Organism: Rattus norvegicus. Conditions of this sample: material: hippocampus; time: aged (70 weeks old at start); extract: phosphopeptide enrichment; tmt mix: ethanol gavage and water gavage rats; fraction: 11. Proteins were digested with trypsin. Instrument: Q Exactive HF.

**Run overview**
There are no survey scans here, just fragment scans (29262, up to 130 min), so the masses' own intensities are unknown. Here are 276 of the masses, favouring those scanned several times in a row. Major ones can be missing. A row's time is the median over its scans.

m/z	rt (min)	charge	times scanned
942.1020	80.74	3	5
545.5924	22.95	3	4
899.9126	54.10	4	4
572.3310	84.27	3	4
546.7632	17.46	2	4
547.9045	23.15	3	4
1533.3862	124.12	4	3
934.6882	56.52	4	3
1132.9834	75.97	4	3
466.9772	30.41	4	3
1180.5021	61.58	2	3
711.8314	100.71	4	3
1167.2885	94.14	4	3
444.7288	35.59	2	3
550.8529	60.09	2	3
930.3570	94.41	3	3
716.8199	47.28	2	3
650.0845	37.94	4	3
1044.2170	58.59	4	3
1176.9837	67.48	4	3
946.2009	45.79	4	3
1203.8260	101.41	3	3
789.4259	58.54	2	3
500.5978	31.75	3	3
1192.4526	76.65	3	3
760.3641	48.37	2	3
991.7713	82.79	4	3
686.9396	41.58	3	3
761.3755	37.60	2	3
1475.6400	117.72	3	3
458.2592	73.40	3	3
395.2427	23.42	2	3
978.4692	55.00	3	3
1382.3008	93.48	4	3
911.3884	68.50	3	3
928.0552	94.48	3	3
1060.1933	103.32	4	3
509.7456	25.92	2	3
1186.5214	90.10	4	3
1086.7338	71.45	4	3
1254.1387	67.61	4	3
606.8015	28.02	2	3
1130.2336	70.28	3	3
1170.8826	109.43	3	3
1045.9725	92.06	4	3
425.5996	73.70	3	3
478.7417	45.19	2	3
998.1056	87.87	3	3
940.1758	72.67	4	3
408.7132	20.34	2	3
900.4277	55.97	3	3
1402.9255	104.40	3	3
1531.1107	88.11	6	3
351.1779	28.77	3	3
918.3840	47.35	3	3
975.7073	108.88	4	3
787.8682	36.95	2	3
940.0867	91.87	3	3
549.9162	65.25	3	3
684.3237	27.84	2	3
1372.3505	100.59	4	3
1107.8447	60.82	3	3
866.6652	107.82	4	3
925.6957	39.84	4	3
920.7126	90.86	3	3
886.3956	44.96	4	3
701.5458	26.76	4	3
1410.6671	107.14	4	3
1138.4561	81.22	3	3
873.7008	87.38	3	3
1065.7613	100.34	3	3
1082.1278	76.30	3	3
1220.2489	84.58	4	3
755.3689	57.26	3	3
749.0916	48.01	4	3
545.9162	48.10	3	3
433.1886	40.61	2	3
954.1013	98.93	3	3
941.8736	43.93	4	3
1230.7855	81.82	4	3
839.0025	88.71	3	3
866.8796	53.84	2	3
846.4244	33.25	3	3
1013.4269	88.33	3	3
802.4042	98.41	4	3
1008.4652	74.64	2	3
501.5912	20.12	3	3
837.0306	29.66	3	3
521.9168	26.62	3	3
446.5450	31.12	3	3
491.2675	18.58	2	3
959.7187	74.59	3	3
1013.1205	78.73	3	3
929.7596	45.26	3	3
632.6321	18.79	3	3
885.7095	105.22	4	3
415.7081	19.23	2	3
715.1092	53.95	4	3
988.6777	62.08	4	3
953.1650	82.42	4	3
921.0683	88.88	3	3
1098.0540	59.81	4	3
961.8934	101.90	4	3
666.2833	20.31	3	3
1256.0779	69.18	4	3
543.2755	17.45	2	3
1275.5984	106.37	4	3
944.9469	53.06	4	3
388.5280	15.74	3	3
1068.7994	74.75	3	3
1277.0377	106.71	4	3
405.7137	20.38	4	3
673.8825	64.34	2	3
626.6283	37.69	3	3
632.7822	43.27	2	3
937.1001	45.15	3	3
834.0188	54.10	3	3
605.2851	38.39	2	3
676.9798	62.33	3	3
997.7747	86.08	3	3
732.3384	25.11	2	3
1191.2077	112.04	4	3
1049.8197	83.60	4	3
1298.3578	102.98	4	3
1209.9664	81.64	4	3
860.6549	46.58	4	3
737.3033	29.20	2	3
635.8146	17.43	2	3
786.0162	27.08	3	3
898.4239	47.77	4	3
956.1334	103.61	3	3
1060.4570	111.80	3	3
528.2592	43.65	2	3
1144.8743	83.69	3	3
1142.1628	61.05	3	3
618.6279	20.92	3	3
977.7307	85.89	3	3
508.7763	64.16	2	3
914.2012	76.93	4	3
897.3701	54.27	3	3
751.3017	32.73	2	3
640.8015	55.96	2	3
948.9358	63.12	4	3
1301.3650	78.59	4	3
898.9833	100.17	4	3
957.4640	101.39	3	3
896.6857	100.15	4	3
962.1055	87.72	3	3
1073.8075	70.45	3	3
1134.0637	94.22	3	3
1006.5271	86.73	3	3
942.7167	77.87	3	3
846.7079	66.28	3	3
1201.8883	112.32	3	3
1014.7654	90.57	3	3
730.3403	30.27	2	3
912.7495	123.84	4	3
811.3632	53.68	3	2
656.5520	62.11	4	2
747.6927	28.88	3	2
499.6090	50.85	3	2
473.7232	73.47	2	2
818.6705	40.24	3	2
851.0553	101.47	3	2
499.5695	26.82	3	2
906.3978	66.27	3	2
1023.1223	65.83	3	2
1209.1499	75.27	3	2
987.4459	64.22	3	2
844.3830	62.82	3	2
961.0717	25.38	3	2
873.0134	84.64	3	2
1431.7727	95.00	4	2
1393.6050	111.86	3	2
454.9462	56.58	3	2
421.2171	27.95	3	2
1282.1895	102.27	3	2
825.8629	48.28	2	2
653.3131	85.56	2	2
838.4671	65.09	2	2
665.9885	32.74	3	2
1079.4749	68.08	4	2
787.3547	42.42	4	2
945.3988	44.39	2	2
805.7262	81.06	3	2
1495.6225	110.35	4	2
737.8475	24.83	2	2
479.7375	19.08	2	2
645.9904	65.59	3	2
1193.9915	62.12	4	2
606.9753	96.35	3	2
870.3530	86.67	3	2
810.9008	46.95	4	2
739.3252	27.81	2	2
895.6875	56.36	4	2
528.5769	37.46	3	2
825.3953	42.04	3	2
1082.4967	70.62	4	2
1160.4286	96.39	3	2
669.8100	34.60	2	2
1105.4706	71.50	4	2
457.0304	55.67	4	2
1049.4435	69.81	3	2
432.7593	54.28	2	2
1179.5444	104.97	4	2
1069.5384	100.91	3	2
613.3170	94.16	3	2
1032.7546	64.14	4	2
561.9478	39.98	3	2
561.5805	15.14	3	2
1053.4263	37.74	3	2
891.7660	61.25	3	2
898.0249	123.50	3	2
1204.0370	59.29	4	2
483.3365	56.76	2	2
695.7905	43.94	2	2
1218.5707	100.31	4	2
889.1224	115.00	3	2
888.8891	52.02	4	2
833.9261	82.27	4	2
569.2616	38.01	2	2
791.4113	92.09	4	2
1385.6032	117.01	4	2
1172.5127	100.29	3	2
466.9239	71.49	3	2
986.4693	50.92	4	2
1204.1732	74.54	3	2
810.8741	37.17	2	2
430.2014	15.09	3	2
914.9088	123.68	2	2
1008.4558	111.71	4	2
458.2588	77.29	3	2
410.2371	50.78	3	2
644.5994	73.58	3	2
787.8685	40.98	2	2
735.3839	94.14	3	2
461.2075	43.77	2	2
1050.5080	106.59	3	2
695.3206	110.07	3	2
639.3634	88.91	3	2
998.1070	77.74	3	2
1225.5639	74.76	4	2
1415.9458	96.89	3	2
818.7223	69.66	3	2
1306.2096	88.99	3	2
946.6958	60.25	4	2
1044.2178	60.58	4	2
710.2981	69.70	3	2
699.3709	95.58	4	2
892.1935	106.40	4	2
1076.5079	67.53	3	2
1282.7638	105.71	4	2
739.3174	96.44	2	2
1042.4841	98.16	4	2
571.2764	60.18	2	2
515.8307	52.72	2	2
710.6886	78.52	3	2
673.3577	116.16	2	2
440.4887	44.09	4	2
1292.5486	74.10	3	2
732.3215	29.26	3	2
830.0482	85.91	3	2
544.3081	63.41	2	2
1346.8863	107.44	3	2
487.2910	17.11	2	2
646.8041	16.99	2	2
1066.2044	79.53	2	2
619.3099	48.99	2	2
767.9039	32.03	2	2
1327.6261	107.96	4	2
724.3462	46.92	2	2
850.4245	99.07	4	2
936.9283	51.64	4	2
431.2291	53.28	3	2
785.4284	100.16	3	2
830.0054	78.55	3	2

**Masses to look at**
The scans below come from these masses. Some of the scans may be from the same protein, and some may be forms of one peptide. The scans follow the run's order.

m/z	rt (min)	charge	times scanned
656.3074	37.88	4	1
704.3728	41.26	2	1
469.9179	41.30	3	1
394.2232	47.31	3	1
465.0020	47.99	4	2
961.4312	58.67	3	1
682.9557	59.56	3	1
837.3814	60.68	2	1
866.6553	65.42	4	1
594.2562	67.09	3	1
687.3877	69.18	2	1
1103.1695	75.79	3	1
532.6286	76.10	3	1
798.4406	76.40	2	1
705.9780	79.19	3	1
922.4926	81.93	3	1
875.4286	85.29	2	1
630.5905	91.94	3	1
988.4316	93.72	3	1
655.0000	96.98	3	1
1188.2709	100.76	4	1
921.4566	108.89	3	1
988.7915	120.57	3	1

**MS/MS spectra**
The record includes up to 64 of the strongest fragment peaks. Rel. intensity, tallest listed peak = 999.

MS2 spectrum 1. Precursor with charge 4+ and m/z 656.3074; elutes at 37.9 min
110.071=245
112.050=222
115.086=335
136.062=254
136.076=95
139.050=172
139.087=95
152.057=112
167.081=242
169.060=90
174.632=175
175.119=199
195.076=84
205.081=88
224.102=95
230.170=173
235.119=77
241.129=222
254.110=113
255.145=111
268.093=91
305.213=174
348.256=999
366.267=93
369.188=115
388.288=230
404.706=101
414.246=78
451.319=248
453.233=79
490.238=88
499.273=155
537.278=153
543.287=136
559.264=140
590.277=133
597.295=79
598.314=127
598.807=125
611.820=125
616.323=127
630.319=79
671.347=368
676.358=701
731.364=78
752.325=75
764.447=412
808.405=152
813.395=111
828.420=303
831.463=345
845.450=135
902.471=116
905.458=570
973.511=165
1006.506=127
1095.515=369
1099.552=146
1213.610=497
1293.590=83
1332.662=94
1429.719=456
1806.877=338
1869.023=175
Proposed peptides:
  [TMTpro]-AERTS[Phospho]PS[Phospho]PPTQTPHQEAAPR (high, 90%)
  [TMTpro]-AERT[Phospho]SPS[Phospho]PPTQTPHQEAAPR (very low, 10%)
Protein: Anion exchange protein (Slc4a2, A0A8I6AM83)
Identified fragments (best match): imm(H) at 110.071, y1 at 175.119, y2-NH3 at 255.145, tag ion at 305.213, a1 at 348.256, y7²⁺ at 404.706, y4 at 414.246, y8²⁺ at 453.233, y5 at 543.287, y6 at 671.347, y7 at 808.405, b5-H3PO4 at 831.463, y8 at 905.458, y9 at 1006.506, b7-H3PO4 at 1095.515, y12 at 1332.662, y13 at 1429.719

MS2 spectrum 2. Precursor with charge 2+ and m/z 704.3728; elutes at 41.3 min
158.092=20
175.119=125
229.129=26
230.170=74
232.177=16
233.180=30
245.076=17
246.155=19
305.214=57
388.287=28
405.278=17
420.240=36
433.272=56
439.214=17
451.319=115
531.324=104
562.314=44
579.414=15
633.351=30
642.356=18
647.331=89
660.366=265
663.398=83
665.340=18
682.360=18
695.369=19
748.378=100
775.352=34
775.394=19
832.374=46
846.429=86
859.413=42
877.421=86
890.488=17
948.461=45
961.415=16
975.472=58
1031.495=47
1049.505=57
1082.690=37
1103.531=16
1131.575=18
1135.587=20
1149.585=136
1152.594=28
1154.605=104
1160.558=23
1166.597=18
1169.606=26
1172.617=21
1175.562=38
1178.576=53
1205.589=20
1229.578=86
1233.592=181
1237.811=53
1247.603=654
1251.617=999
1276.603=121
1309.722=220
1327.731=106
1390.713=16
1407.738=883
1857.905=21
Proposed peptides:
  [TMTpro]-QEADEATLAR (very high, 99%)
Protein: Glial fibrillary acidic protein (Gfap, P47819)
Identified fragments: y1-NH3 at 158.092, y1 at 175.119, y2-NH3 at 229.129, y2 at 246.155, tag ion at 305.214, a1 at 405.278, b1 at 433.272, y5 at 531.324, b2 at 562.314, b3 at 633.351, y6-H2O at 642.356, y6 at 660.366, precursor-H2O²⁺ at 695.369, b4 at 748.378, y7 at 775.394, y8 at 846.429, b5-H2O at 859.413, b5 at 877.421, b6 at 948.461, y9 at 975.472, b7-H2O at 1031.495, b7 at 1049.505, precursor at 1407.738

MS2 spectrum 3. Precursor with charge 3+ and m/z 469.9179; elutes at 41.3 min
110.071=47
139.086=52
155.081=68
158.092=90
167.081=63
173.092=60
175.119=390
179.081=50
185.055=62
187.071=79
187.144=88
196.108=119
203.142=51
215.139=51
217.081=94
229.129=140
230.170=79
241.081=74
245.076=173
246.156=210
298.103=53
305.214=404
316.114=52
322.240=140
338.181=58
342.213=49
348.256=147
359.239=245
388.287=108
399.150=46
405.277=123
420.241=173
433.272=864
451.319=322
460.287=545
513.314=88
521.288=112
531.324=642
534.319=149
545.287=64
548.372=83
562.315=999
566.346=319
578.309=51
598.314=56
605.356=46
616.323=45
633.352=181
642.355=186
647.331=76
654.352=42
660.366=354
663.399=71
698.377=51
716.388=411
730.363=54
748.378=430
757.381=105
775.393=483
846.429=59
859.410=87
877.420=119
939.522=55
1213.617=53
Same neutral mass as scan 2, in a different charge state and at about the same time. The peaks in common include scan 2's b4, b5, y1, y2, y5, y6, y7 and y8.
Proposed peptides:
  [TMTpro]-QEADEATLAR (very high, 99%)
Protein: Glial fibrillary acidic protein (Gfap, P47819)
Identified fragments: internal AT-H2O at 155.081, y1-NH3 at 158.092, internal AT at 173.092, y1 at 175.119, internal AD at 187.071, internal TL-CO at 187.144, internal TL at 215.139, internal DE-CO at 217.081, y2-NH3 at 229.129, internal DE at 245.076, y2 at 246.156, internal EAD-H2O at 298.103, tag ion at 305.214, internal EAD at 316.114, y3-NH3 at 342.213, y3 at 359.239, a1 at 405.277, b1 at 433.272, y4 at 460.287, y5-H2O at 513.314, y5 at 531.324, a2 at 534.319, b2-NH3 at 545.287, b2 at 562.315, a3 at 605.356, b3-NH3 at 616.323, b3 at 633.352, y6-H2O at 642.355, y6 at 660.366, b4-H2O at 730.363, b4 at 748.378, y7-H2O at 757.381, y7 at 775.393, y8 at 846.429, b5-H2O at 859.410, b5 at 877.420

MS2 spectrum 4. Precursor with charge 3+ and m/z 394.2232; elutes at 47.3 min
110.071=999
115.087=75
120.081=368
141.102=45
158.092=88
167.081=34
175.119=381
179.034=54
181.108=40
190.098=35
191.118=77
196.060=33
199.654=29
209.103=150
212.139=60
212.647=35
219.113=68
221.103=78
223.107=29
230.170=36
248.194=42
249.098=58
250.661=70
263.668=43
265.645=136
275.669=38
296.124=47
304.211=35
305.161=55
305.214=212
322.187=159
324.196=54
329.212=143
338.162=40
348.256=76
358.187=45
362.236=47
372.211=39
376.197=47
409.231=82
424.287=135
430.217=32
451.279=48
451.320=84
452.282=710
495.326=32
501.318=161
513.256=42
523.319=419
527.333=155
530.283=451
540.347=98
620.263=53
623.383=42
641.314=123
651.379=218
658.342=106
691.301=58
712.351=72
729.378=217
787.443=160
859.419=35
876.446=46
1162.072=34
Proposed peptides:
  [TMTpro]-FAQHAFR (very high, 98%)
Protein: Visinin-like protein 1 (Vsnl1, P62762) (or a close relative)
Identified fragments: imm(H) at 110.071, imm(F) at 120.081, y1-NH3 at 158.092, y1 at 175.119, internal HA-CO at 181.108, internal AF-CO at 191.118, internal HA at 209.103, internal AF at 219.113, y4²⁺ at 265.645, y2-NH3 at 305.161, tag ion at 305.214, y2 at 322.187, y3-NH3 at 376.197, a1 at 424.287, b1 at 452.282, a2 at 495.326, y4-NH3 at 513.256, b2 at 523.319, y4 at 530.283, a3 at 623.383, y5-NH3 at 641.314, b3 at 651.379, y5 at 658.342, y6-NH3 at 712.351, y6 at 729.378

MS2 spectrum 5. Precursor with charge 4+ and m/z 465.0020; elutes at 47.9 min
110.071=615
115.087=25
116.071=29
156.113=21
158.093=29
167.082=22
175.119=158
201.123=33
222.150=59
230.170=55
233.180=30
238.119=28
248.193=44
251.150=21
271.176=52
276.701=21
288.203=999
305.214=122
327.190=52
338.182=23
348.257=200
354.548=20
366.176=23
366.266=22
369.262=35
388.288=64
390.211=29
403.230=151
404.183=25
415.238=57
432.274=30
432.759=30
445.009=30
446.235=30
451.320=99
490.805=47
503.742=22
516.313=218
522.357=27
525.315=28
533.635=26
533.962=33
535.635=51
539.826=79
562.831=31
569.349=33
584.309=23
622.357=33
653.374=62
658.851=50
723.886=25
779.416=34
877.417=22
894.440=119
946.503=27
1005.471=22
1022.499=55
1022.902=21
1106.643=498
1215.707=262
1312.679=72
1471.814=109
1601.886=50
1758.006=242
Proposed peptides:
  [TMTpro]-K[TMTpro]QDS[Phospho]GHLDLR (very high, 99%)
Protein: mRNA m(6)A methyltransferase (Mettl3, Q4V8G6)
Identified fragments: imm(H) at 110.071, y1-NH3 at 158.093, y1 at 175.119, internal HL at 251.150, y2-NH3 at 271.176, y2 at 288.203, tag ion at 305.214, y5²⁺ at 327.190, internal HLD at 366.176, b1²⁺ at 369.262, y7-H3PO4²⁺ at 390.211, y3 at 403.230, b3²⁺ at 490.805, y4 at 516.313, b4-H3PO4²⁺ at 525.315, b6-H3PO4²⁺ at 622.357, y5 at 653.374, y7-H3PO4 at 779.416, y8-H3PO4 at 894.440, y9-H3PO4 at 1022.499, b5-H3PO4 at 1106.643, b8-H3PO4 at 1471.814

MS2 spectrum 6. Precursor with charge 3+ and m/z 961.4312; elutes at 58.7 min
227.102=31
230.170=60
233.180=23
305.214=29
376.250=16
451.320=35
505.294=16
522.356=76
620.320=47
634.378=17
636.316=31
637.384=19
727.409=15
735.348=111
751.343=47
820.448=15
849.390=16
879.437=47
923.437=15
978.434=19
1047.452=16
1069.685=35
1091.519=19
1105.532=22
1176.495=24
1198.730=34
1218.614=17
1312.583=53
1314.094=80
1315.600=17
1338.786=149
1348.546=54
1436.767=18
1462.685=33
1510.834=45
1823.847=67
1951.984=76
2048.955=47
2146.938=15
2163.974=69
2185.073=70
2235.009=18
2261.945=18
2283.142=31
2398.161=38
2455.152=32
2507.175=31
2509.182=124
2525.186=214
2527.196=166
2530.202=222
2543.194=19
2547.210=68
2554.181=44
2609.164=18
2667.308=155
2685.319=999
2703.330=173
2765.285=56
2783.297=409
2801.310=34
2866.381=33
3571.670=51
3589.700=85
Proposed peptides:
  [TMTpro]-AEDDGGES[Phospho]EGDAS[Phospho]EK[TMTpro]DAK[TMTpro] (very high, 99%)
Protein: 17S U2 SnRNP complex component HTATSF1 (Htatsf1, A6KSQ2)
Identified fragments: tag ion at 305.214, b1 at 376.250, y1 at 451.320, b2 at 505.294, y2 at 522.356, b3 at 620.320, y6-H3PO4²⁺ at 634.378, y3 at 637.384, y8-H3PO4²⁺ at 727.409, b4 at 735.348, y10-H3PO4²⁺ at 820.448, b6 at 849.390, b7 at 978.434, b8-H3PO4 at 1047.452, y4 at 1069.685, b9-H3PO4 at 1176.495, y5 at 1198.730, y7-H3PO4 at 1338.786, b11-H3PO4 at 1348.546, y7 at 1436.767, y9-H3PO4 at 1510.834

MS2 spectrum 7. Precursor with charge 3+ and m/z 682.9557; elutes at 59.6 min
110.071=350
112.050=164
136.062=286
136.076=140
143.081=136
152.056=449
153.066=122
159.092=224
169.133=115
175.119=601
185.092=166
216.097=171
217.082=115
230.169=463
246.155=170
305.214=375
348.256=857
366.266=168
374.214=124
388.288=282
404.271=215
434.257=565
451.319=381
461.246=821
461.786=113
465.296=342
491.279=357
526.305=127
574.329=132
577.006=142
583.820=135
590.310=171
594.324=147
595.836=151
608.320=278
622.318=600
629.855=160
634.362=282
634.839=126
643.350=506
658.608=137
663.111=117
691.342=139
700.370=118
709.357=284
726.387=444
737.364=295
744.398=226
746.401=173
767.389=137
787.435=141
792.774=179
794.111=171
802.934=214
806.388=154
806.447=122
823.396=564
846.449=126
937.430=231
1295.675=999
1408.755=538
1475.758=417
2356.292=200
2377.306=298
Proposed peptides:
  [TMTpro]-EGMSNNS[Phospho]TTS[Phospho]ISQAR (low, 60%)
  [TMTpro]-EGMSNNST[Phospho]TS[Phospho]ISQAR (very low, 35%)
Protein: Guanine nucleotide-binding protein subunit gamma (Gng4, A0A8I6AF64)
Identified fragments (best match): y1 at 175.119, y2 at 246.155, tag ion at 305.214, y3 at 374.214, b1 at 434.257, y4 at 461.246, b2 at 491.279, y5 at 574.329, a3 at 594.324, b3 at 622.318, y6-H3PO4 at 643.350, b4-H2O at 691.342, b4 at 709.357, y7-H3PO4 at 744.398, b5 at 823.396, b6 at 937.430

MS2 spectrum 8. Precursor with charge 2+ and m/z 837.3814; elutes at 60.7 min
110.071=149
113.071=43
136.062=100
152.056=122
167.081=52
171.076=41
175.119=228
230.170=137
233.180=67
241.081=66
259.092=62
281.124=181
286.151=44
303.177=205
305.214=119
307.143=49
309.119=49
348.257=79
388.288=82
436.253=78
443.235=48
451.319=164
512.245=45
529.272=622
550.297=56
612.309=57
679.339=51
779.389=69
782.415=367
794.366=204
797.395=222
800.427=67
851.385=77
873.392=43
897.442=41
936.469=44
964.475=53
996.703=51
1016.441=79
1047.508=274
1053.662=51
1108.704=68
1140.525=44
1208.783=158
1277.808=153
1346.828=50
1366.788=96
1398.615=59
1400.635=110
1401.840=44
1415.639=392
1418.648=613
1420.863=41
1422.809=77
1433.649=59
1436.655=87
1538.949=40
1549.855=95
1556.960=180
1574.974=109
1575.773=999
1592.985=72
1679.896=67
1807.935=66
Proposed peptides:
  [TMTpro]-MNEDGLT[Phospho]PEQR (very high, 99%)
Protein: Visinin-like protein 1 (Vsnl1, P62762)
Identified fragments: y1 at 175.119, y2-NH3 at 286.151, y2 at 303.177, tag ion at 305.214, b1 at 436.253, y4-NH3 at 512.245, y4 at 529.272, b2 at 550.297, y5-H3PO4 at 612.309, b3 at 679.339, y7-H3PO4 at 782.415, b4 at 794.366, b5 at 851.385, y8-H3PO4 at 897.442, b6 at 964.475, b7-H3PO4 at 1047.508, y10-H3PO4 at 1140.525

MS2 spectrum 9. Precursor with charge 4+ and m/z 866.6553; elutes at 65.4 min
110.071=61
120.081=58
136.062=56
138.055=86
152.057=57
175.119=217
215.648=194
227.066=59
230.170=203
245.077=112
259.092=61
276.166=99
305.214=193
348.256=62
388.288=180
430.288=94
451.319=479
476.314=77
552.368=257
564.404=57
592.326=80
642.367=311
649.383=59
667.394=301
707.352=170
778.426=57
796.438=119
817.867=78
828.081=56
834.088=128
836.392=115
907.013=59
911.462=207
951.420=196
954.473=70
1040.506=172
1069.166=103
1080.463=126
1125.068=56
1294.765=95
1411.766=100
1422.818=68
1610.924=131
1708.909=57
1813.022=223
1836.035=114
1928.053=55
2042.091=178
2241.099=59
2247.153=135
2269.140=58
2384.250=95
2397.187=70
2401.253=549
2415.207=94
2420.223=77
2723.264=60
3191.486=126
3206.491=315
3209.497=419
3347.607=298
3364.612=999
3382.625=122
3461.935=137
Proposed peptides:
  [TMTpro]-TGEDEDEEDNDALLK[TMTpro]ENES[Phospho]PDVRR (very high, 99%)
Protein: THO complex subunit 1 (Thoc1, A0ABK0LAE4)
Identified fragments: y1 at 175.119, y3²⁺ at 215.648, tag ion at 305.214, y3 at 430.288, b3 at 592.326, y5 at 642.367, b4 at 707.352, b5 at 836.392, y13-H3PO4²⁺ at 907.013, b6 at 951.420, y8-H3PO4 at 954.473, b7 at 1080.463, y13-H3PO4 at 1813.022, y14-H3PO4 at 1928.053, y15-H3PO4 at 2042.091, y18-H3PO4 at 2415.207, b23-H3PO4 at 3191.486

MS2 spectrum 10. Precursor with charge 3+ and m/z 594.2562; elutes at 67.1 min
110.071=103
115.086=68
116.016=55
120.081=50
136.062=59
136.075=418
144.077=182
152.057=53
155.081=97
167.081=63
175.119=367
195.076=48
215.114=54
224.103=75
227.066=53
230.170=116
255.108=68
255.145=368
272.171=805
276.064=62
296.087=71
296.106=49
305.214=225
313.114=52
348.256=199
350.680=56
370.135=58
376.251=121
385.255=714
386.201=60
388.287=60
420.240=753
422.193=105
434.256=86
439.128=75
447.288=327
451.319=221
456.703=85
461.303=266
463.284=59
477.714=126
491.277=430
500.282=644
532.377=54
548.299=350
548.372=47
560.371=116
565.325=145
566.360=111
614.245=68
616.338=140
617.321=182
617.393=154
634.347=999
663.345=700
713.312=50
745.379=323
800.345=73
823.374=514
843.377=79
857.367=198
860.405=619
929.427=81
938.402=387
Proposed peptides:
  [TMTpro]-DAGS[Phospho]QDC[Carbamidomethyl]YDIPR (very high, 99%)
Protein: GRB2-associated binding protein 1 (Gab1, A0ABK0M2Z7)
Identified fragments: imm(Y) at 136.075, y1 at 175.119, y2-NH3 at 255.145, y2 at 272.171, internal DC[Carbamidomethyl] at 276.064, tag ion at 305.214, y3 at 385.255, b1 at 420.240, internal DC[Carbamidomethyl]Y at 439.128, a2 at 463.284, b2 at 491.277, y4 at 500.282, b3 at 548.299, b4-H3PO4 at 617.321, y5 at 663.345, b5-H3PO4 at 745.379, y6 at 823.374, b6-H3PO4 at 860.405, y7 at 938.402

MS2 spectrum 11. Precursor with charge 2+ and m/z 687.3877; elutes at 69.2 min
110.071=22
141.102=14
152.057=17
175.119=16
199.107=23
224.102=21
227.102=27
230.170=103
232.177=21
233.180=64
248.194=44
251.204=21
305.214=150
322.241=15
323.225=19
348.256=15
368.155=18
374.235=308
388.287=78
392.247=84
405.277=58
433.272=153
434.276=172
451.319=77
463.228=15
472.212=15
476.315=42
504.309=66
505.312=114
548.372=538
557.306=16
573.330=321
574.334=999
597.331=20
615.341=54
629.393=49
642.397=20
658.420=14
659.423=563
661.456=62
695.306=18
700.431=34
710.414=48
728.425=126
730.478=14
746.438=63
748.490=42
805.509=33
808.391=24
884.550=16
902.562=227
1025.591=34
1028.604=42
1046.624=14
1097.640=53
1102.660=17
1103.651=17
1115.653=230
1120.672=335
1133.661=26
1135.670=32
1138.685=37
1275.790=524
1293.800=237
Proposed peptides:
  [TMTpro]-S[Phospho]PGSLPK[TMTpro] (very high, 99%)
Protein: Elongin-A (Eloa, Q63187)
Identified fragments: tag ion at 305.214, y1 at 451.319, b1 at 472.212, y2 at 548.372, b4-H3PO4 at 615.341, y3 at 661.456, b4-H2O at 695.306, b5-H3PO4 at 728.425, y4-H2O at 730.478, y4 at 748.490, y5 at 805.509, b5-H2O at 808.391, y6-H2O at 884.550, y6 at 902.562

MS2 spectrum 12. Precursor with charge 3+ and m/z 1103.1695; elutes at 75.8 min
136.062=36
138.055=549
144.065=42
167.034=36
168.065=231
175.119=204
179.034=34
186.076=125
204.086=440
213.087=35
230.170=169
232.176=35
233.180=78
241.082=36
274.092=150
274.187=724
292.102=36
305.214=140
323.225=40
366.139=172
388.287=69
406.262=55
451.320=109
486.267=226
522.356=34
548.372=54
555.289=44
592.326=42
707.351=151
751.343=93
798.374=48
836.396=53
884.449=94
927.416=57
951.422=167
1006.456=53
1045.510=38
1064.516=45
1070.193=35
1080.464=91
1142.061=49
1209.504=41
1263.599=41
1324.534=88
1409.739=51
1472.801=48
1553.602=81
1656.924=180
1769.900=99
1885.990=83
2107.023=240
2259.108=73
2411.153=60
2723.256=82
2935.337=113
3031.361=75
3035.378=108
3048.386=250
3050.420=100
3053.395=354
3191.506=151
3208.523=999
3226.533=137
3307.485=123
Relative to scan 9, the neutral mass is about 156.11 Da lighter. Recurring here: scan 9's b3, b4, b5, b6, b7 and y1. Shifted by that mass: that scan's y3 to 274.187 (y2 here), y5 to 486.267 (y4 here).
Proposed peptides:
  [TMTpro]-TGEDEDEEDNDALLK[TMTpro]ENES[Phospho]PDVR (very high, 99%)
Protein: THO complex subunit 1 (Thoc1, A0ABK0LAE4)
Identified fragments: y1 at 175.119, y2 at 274.187, tag ion at 305.214, b1 at 406.262, y4 at 486.267, y5-H3PO4 at 555.289, b3 at 592.326, b4 at 707.351, y7-H3PO4 at 798.374, b5 at 836.396, y8-H3PO4 at 927.416, b6 at 951.422, b7 at 1080.464, b15²⁺ at 1142.061, b8 at 1209.504, b17²⁺ at 1263.599, b9 at 1324.534, y10-H3PO4 at 1472.801, b11 at 1553.602, y12-H3PO4 at 1656.924, y14-H3PO4 at 1885.990, y17-H3PO4 at 2259.108, precursor at 3307.485

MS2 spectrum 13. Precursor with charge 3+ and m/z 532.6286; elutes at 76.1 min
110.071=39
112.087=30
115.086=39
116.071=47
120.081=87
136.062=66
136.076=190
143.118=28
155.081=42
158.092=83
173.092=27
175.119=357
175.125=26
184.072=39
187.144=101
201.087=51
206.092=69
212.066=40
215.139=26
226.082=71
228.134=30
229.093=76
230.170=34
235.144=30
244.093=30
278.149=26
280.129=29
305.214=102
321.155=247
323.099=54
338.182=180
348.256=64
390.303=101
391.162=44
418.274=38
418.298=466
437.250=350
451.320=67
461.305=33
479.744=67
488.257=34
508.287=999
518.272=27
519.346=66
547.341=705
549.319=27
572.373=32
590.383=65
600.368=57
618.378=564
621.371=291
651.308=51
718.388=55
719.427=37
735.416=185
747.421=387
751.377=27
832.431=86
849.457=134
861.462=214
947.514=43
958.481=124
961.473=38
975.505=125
Proposed peptides:
  [TMTpro]-LEAENNLAVYR (very high, 99%)
Protein: Glial fibrillary acidic protein (Gfap, P47819)
Identified fragments: imm(R-NH3) at 112.087, imm(Y) at 136.076, y1-NH3 at 158.092, internal EA-CO at 173.092, y1 at 175.119, internal EA at 201.087, internal EN-H2O at 226.082, internal NL at 228.134, internal NN at 229.093, internal EN at 244.093, tag ion at 305.214, y2-NH3 at 321.155, y2 at 338.182, a1 at 390.303, b1 at 418.298, y3 at 437.250, y4 at 508.287, a2 at 519.346, b2 at 547.341, a3 at 590.383, b3-H2O at 600.368, b3 at 618.378, y5 at 621.371, y6-NH3 at 718.388, a4 at 719.427, y6 at 735.416, b4 at 747.421, y7-NH3 at 832.431, y7 at 849.457, b5 at 861.462, a6 at 947.514, b6-NH3 at 958.481, y8-NH3 at 961.473, b6 at 975.505

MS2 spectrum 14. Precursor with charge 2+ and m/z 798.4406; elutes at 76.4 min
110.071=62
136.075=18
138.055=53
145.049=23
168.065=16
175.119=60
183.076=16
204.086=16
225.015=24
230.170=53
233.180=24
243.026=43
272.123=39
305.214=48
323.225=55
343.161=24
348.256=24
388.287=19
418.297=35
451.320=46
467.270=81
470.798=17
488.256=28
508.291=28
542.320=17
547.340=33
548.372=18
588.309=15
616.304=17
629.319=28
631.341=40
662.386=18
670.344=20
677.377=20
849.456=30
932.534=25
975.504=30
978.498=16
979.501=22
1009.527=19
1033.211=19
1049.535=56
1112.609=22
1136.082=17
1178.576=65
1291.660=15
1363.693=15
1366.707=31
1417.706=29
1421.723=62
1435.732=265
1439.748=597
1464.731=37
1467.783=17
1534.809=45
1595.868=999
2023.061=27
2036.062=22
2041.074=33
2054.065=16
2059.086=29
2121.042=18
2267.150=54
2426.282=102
Same neutral mass as scan 13, in a different charge state and at about the same time. Recurring here: that scan's b1, b2, b6, y1, y4 and y7.
Proposed peptides:
  [TMTpro]-LEAENNLAVYR (high, 90%)
Protein: Glial fibrillary acidic protein (Gfap, P47819)
Identified fragments: imm(Y) at 136.075, y1 at 175.119, tag ion at 305.214, b1 at 418.297, y4 at 508.291, b2 at 547.340, y7 at 849.456, b6 at 975.504, y8 at 978.498, y9 at 1049.535, y10 at 1178.576, precursor at 1595.868

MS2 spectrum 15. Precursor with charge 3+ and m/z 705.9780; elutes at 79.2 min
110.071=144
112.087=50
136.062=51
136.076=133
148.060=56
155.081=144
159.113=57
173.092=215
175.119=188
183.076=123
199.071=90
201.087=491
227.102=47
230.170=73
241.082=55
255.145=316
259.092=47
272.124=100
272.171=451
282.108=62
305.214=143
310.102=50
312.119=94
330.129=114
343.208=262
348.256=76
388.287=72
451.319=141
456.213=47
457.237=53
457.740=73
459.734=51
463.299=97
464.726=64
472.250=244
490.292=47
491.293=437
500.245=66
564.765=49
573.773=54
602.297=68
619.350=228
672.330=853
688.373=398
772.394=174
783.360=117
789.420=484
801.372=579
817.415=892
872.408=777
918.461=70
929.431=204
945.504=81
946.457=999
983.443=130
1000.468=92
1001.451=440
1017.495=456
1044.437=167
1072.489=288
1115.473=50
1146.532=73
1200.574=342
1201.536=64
Proposed peptides:
  [TMTpro]-WQS[Phospho]EEAEAEAEEAPR (very high, 99%)
Protein: LIM domain and actin-binding protein 1 (Lima1, F1LR10)
Identified fragments: imm(R-NH3) at 112.087, internal EA-CO at 173.092, y1 at 175.119, internal EA-H2O at 183.076, internal EA at 201.087, internal EE-H2O at 241.082, y2-NH3 at 255.145, internal EE at 259.092, internal AEA at 272.124, y2 at 272.171, tag ion at 305.214, internal EEA-H2O at 312.119, internal EEA at 330.129, y3 at 343.208, a1 at 463.299, y4 at 472.250, b1 at 491.293, b2 at 619.350, y6 at 672.330, b3-H3PO4 at 688.373, y7-H2O at 783.360, y7 at 801.372, b4-H3PO4 at 817.415, y8 at 872.408, b5-H3PO4 at 946.457, y9-H2O at 983.443, y9 at 1001.451, b6-H3PO4 at 1017.495, b5 at 1044.437, y10 at 1072.489, b6 at 1115.473, b7-H3PO4 at 1146.532, y11 at 1201.536

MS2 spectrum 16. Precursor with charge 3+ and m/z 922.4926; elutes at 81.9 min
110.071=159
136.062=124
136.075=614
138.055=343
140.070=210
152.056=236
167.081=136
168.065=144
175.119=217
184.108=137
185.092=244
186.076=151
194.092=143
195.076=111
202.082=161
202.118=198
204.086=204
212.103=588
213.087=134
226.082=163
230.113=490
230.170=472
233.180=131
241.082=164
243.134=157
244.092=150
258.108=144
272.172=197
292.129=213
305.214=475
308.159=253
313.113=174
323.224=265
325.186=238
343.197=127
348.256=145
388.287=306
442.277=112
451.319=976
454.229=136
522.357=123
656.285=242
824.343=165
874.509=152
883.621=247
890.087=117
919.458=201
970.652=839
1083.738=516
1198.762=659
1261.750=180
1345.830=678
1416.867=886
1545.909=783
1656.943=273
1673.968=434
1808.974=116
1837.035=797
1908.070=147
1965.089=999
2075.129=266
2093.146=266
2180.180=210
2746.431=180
Proposed peptides:
  QTIENSQGAYQEAFDISK[TMTpro]K[TMTpro] (very high, 99%)
Protein: 14-3-3 protein theta (Ywhaq, P68255)
Identified fragments: imm(Y) at 136.075, internal NS at 202.082, a2 at 202.118, b2-H2O at 212.103, b2-NH3 at 213.087, internal EN-H2O at 226.082, b2 at 230.113, internal IE at 243.134, internal EN at 244.092, internal QE at 258.108, internal YQ at 292.129, tag ion at 305.214, b3-H2O at 325.186, b3 at 343.197, y1 at 451.319, b4-H2O at 454.229, b6-NH3 at 656.285, y2 at 883.621, y3 at 970.652, y4 at 1083.738, y5 at 1198.762, y6 at 1345.830, y7 at 1416.867, y8 at 1545.909, y9-NH3 at 1656.943, y9 at 1673.968, y10 at 1837.035, y11 at 1908.070, y12 at 1965.089, y13-H2O at 2075.129, y13 at 2093.146, y14 at 2180.180

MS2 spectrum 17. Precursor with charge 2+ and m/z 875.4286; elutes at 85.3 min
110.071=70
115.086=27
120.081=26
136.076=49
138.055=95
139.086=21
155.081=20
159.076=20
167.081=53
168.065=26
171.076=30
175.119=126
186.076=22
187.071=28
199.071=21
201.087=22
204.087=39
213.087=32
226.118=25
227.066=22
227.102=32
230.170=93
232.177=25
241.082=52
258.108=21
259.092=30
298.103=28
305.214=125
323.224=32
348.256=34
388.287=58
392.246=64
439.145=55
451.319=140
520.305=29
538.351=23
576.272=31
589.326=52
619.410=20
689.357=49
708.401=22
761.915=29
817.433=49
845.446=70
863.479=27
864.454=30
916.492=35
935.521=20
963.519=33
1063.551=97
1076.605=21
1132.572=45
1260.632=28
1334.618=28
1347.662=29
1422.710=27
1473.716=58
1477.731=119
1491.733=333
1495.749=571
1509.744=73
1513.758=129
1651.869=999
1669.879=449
Proposed peptides:
  [TMTpro]-SQS[Phospho]FAGVLGSQER (high, 90%)
Protein: Rho family-interacting cell polarization regulator 1 (Ripor1, Q4FZU8)
Identified fragments: imm(F) at 120.081, y1 at 175.119, tag ion at 305.214, b1 at 392.246, b2 at 520.305, y5 at 576.272, b3-H3PO4 at 589.326, y6 at 689.357, y8 at 845.446, b6-H3PO4 at 864.454, b7-H3PO4 at 963.519, y10 at 1063.551, b8-H3PO4 at 1076.605, y11-H3PO4 at 1132.572, y12-H3PO4 at 1260.632

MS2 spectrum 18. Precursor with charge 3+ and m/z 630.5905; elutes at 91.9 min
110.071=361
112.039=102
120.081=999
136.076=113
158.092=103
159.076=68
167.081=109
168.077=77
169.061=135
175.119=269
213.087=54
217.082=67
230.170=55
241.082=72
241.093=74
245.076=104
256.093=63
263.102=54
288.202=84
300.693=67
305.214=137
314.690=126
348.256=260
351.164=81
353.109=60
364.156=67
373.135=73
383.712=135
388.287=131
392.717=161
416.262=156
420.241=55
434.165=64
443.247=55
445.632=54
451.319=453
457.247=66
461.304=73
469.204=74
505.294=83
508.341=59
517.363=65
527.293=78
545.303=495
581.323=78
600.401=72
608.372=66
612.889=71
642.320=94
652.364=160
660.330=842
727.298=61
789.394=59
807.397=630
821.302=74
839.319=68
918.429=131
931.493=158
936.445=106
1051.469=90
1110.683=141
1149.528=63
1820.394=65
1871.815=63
Proposed peptides:
  [Acetyl]-SGSNLS[Phospho]GNDEFDEQLR (low, 40%)
  [Acetyl]-S[Phospho]GSNLSGNDEFDEQLR (low, 40%)
  [Acetyl]-SGS[Phospho]NLSGNDEFDEQLR (very low, 15%)
Protein: 17S U2 SnRNP complex component HTATSF1 (Htatsf1, A6KSQ2)
Identified fragments (best match): imm(F) at 120.081, y1-NH3 at 158.092, a2 at 159.076, b2-H2O at 169.061, y1 at 175.119, internal DE-CO at 217.082, internal DE at 245.076, b3-H2O at 256.093, internal FD at 263.102, y2 at 288.202, internal DEQ at 373.135, y3 at 416.262, y4-H2O at 527.293, y4 at 545.303, y5-H2O at 642.320, y5 at 660.330, y6-H2O at 789.394, y6 at 807.397, y7-H2O at 918.429, y7 at 936.445, y8 at 1051.469

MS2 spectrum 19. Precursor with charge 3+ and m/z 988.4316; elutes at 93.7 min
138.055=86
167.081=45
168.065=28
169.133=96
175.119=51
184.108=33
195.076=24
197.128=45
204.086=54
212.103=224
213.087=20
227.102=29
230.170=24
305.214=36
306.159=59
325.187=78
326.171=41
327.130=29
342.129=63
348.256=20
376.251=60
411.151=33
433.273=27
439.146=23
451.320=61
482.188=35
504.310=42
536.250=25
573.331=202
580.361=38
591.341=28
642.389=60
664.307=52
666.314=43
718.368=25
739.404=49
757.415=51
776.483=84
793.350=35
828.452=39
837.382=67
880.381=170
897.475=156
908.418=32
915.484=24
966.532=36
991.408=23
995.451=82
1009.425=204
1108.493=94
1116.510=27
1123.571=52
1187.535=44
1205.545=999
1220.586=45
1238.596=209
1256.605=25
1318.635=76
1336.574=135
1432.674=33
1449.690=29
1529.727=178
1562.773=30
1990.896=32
Proposed peptides:
  [TMTpro]-AGAS[Phospho]PSAS[Phospho]PEDPNLPVESEQTEMR (moderate, 75%)
  [TMTpro]-AGASPS[Phospho]AS[Phospho]PEDPNLPVESEQTEMR (very low, 20%)
Protein: Regulator of G-protein signaling 20 (Rgs20, A6JFI9)
Identified fragments (best match): internal PV-CO at 169.133, y1 at 175.119, internal PN-CO at 184.108, internal PV at 197.128, internal PN at 212.103, internal DP at 213.087, internal PE at 227.102, tag ion at 305.214, y2 at 306.159, internal PNL at 325.187, internal PVE at 326.171, internal DPN at 327.130, internal PED at 342.129, a1 at 348.256, b1 at 376.251, b2 at 433.273, b3 at 504.310, y4 at 536.250, b4-H3PO4 at 573.331, y5 at 664.307, internal PEDPNL at 666.314, b6-H3PO4 at 757.415, y6 at 793.350, b7-H3PO4 at 828.452, b6-H2O at 837.382, y7 at 880.381, b7-H2O at 908.418, y8-H2O at 991.408, b8-H3PO4 at 995.451, y8 at 1009.425, y9 at 1108.493, y10-H2O at 1187.535, y10 at 1205.545, y11 at 1318.635, b11-H3PO4 at 1336.574, y12 at 1432.674, y13 at 1529.727

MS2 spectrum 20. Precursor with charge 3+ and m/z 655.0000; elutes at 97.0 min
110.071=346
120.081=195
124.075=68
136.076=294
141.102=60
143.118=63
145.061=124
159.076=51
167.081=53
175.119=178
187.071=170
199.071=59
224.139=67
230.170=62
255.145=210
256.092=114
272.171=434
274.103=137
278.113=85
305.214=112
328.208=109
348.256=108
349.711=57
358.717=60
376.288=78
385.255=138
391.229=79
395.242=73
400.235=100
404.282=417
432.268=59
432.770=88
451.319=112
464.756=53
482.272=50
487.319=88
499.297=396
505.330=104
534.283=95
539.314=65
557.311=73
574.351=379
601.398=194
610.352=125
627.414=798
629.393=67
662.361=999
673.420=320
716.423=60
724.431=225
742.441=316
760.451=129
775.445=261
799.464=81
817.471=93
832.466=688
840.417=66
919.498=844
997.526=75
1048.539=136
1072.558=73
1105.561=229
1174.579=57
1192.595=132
Proposed peptides:
  [TMTpro]-VTS[Phospho]VSGESGLYNLPR (high, 95%)
Protein: GRB2-associated binding protein 1 (Gab1, A0ABK0M2Z7)
Identified fragments: imm(Y) at 136.076, internal SG at 145.061, internal GE-CO at 159.076, y1 at 175.119, internal GE at 187.071, y2-NH3 at 255.145, internal SGE-H2O at 256.092, y2 at 272.171, internal SGE at 274.103, internal YN at 278.113, tag ion at 305.214, a1 at 376.288, y3 at 385.255, b1 at 404.282, y4-NH3 at 482.272, b2-H2O at 487.319, y4 at 499.297, b2 at 505.330, b3-H3PO4 at 574.351, y5 at 662.361, b4-H3PO4 at 673.420, b5-H3PO4 at 760.451, y6 at 775.445, b6-H3PO4 at 817.471, y7 at 832.466, b5-H2O at 840.417, y8 at 919.498, y9 at 1048.539, y10 at 1105.561, y11-H2O at 1174.579, y11 at 1192.595

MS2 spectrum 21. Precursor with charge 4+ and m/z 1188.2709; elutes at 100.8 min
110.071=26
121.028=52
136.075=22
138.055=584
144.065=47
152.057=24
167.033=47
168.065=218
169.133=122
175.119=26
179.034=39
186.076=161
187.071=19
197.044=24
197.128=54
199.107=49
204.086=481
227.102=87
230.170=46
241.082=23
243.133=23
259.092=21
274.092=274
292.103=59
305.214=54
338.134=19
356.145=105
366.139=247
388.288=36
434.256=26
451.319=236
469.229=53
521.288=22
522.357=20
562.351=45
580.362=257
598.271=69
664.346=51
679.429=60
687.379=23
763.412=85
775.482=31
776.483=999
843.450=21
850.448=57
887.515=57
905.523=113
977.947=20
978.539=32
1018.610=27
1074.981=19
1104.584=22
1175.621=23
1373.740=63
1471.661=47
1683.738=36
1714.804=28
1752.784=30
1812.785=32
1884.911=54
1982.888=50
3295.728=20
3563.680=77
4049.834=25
Proposed peptides: no confident match

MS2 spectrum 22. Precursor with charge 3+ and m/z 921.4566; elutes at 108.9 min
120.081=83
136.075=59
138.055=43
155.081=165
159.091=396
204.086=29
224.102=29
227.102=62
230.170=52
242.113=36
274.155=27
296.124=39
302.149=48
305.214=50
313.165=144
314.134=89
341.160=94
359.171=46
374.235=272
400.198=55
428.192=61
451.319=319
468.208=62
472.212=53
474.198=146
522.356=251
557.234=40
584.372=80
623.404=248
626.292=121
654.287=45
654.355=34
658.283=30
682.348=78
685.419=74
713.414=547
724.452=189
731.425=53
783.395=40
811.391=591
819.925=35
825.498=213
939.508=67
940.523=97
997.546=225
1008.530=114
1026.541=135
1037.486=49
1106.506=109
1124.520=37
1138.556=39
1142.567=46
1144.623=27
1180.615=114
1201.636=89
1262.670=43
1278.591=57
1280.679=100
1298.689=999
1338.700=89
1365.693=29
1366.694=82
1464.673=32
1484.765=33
Proposed peptides:
  [TMTpro]-S[Phospho]PLEPESPGWPGFGDTTTAK[TMTpro] (very high, 99%)
Protein: LIM domain and actin-binding protein 1 (Lima1, F1LR10)
Identified fragments: imm(F) at 120.081, internal PG at 155.081, imm(W) at 159.091, internal SPG-H2O at 224.102, internal EP at 227.102, internal SPG at 242.113, internal PES-H2O at 296.124, internal PGF at 302.149, tag ion at 305.214, internal PES at 314.134, internal PGW at 341.160, internal PGFG at 359.171, internal SPGW at 428.192, y1 at 451.319, internal PESPG at 468.208, b1 at 472.212, internal PGFGD at 474.198, y2 at 522.356, b3-H3PO4 at 584.372, y3 at 623.404, internal PESPGW at 654.287, a3 at 654.355, b3 at 682.348, b4-H3PO4 at 713.414, y4 at 724.452, a4 at 783.395, b4 at 811.391, y13²⁺ at 819.925, y5 at 825.498, b6-H3PO4 at 939.508, y6 at 940.523, y7 at 997.546, b7-H3PO4 at 1026.541, b6 at 1037.486, b7-H2O at 1106.506, b7 at 1124.520, y8 at 1144.623, b9-H3PO4 at 1180.615, y9 at 1201.636, b9 at 1278.591, y10-H2O at 1280.679, y10 at 1298.689, b10-H3PO4 at 1366.694, b10 at 1464.673, y11 at 1484.765

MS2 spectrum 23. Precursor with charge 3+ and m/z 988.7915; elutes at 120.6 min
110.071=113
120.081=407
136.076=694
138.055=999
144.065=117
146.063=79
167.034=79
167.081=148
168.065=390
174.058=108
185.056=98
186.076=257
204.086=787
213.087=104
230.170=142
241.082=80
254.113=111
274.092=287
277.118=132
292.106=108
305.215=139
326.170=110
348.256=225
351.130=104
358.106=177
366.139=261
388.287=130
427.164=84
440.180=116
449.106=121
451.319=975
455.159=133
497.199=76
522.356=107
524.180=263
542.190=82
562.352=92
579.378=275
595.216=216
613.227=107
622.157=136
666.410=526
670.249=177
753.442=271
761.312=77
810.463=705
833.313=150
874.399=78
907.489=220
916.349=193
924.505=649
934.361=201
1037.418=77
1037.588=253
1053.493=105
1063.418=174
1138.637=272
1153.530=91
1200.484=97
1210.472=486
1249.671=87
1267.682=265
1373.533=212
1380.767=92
Proposed peptides:
  [Acetyl]-MDS[Phospho]PSAGYTFEYLIETLNGSSQK[TMTpro] (very high, 98%)
Protein: Iron-responsive element-binding protein 2 (Ireb2, Q62751)
Identified fragments: imm(F) at 120.081, imm(Y) at 136.076, a1 at 146.063, b1 at 174.058, internal FE at 277.118, tag ion at 305.215, b3-H3PO4 at 358.106, internal FEY at 440.180, y1 at 451.319, b4-H3PO4 at 455.159, b5-H3PO4 at 542.190, y2-NH3 at 562.352, y2 at 579.378, b6-H3PO4 at 613.227, b5-H2O at 622.157, y3 at 666.410, b7-H3PO4 at 670.249, y4 at 753.442, y5 at 810.463, b8-H3PO4 at 833.313, y6 at 924.505, b9-H3PO4 at 934.361, y7 at 1037.588, y8 at 1138.637, b11-H3PO4 at 1210.472, y9-H2O at 1249.671, y9 at 1267.682, b12-H3PO4 at 1373.533, y10 at 1380.767

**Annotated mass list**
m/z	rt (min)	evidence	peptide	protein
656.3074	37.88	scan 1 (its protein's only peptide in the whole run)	[TMTpro]-AERTS[Phospho]PS[Phospho]PPTQTPHQEAAPR (site uncertain)	Slc4a2 (rests on one peptide)
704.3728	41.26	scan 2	[TMTpro]-QEADEATLAR	Gfap
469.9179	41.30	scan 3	[TMTpro]-QEADEATLAR	Gfap
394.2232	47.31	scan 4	[TMTpro]-FAQHAFR	Vsnl1 (or a close relative)
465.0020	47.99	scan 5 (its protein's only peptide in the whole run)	[TMTpro]-K[TMTpro]QDS[Phospho]GHLDLR	Mettl3 (rests on one peptide)
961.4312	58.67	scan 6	[TMTpro]-AEDDGGES[Phospho]EGDAS[Phospho]EK[TMTpro]DAK[TMTpro]	Htatsf1
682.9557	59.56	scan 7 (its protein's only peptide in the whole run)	[TMTpro]-EGMSNNS[Phospho]TTS[Phospho]ISQAR (site uncertain)	Gng4 (rests on one peptide)
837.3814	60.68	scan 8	[TMTpro]-MNEDGLT[Phospho]PEQR	Vsnl1
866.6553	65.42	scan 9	[TMTpro]-TGEDEDEEDNDALLK[TMTpro]ENES[Phospho]PDVRR	Thoc1
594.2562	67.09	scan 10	[TMTpro]-DAGS[Phospho]QDC[Carbamidomethyl]YDIPR	Gab1
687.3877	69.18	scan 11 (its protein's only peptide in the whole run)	[TMTpro]-S[Phospho]PGSLPK[TMTpro]	Eloa (rests on one peptide)
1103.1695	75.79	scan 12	[TMTpro]-TGEDEDEEDNDALLK[TMTpro]ENES[Phospho]PDVR	Thoc1
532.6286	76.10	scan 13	[TMTpro]-LEAENNLAVYR	Gfap
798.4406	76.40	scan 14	[TMTpro]-LEAENNLAVYR	Gfap
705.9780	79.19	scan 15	[TMTpro]-WQS[Phospho]EEAEAEAEEAPR	Lima1
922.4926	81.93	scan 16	QTIENSQGAYQEAFDISK[TMTpro]K[TMTpro]	Ywhaq
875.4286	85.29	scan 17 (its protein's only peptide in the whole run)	[TMTpro]-SQS[Phospho]FAGVLGSQER	Ripor1 (rests on one peptide)
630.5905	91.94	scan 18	[Acetyl]-SGSNLS[Phospho]GNDEFDEQLR (site uncertain)	Htatsf1
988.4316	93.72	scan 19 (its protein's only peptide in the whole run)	[TMTpro]-AGAS[Phospho]PSAS[Phospho]PEDPNLPVESEQTEMR (site uncertain)	Rgs20 (rests on one peptide)
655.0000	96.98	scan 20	[TMTpro]-VTS[Phospho]VSGESGLYNLPR	Gab1
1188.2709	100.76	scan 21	unassigned	-
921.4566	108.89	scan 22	[TMTpro]-S[Phospho]PLEPESPGWPGFGDTTTAK[TMTpro]	Lima1
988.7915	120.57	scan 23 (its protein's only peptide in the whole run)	[Acetyl]-MDS[Phospho]PSAGYTFEYLIETLNGSSQK[TMTpro]	Ireb2 (rests on one peptide)

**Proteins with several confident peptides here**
- Scans 2, 3, 13 and 14: 2 peptides of Glial fibrillary acidic protein (Gfap, P47819). These scans cover residues 161-181 of its 430 residues.
- Scans 4 and 8: 2 peptides of Visinin-like protein 1 (Vsnl1, P62762). These scans cover residues 64-70 and 140-150 of its 191 residues. 1 of the peptides could also come from a close relative.
- Scans 6 and 18: 2 peptides of 17S U2 SnRNP complex component HTATSF1 (Htatsf1, A6KSQ2). These scans cover residues 2-17 and 434-451 of its 776 residues.
- Scans 9 and 12: 2 peptides of THO complex subunit 1 (Thoc1, A0ABK0LAE4). These scans cover residues 560-583 of its 675 residues.
- Scans 10 and 20: 2 peptides of GRB2-associated binding protein 1 (Gab1, A0ABK0M2Z7). These scans cover residues 276-290 and 426-437 of its 751 residues.
- Scans 15 and 22: 2 peptides of LIM domain and actin-binding protein 1 (Lima1, F1LR10). These scans cover residues 651-665 and 697-716 of its 755 residues.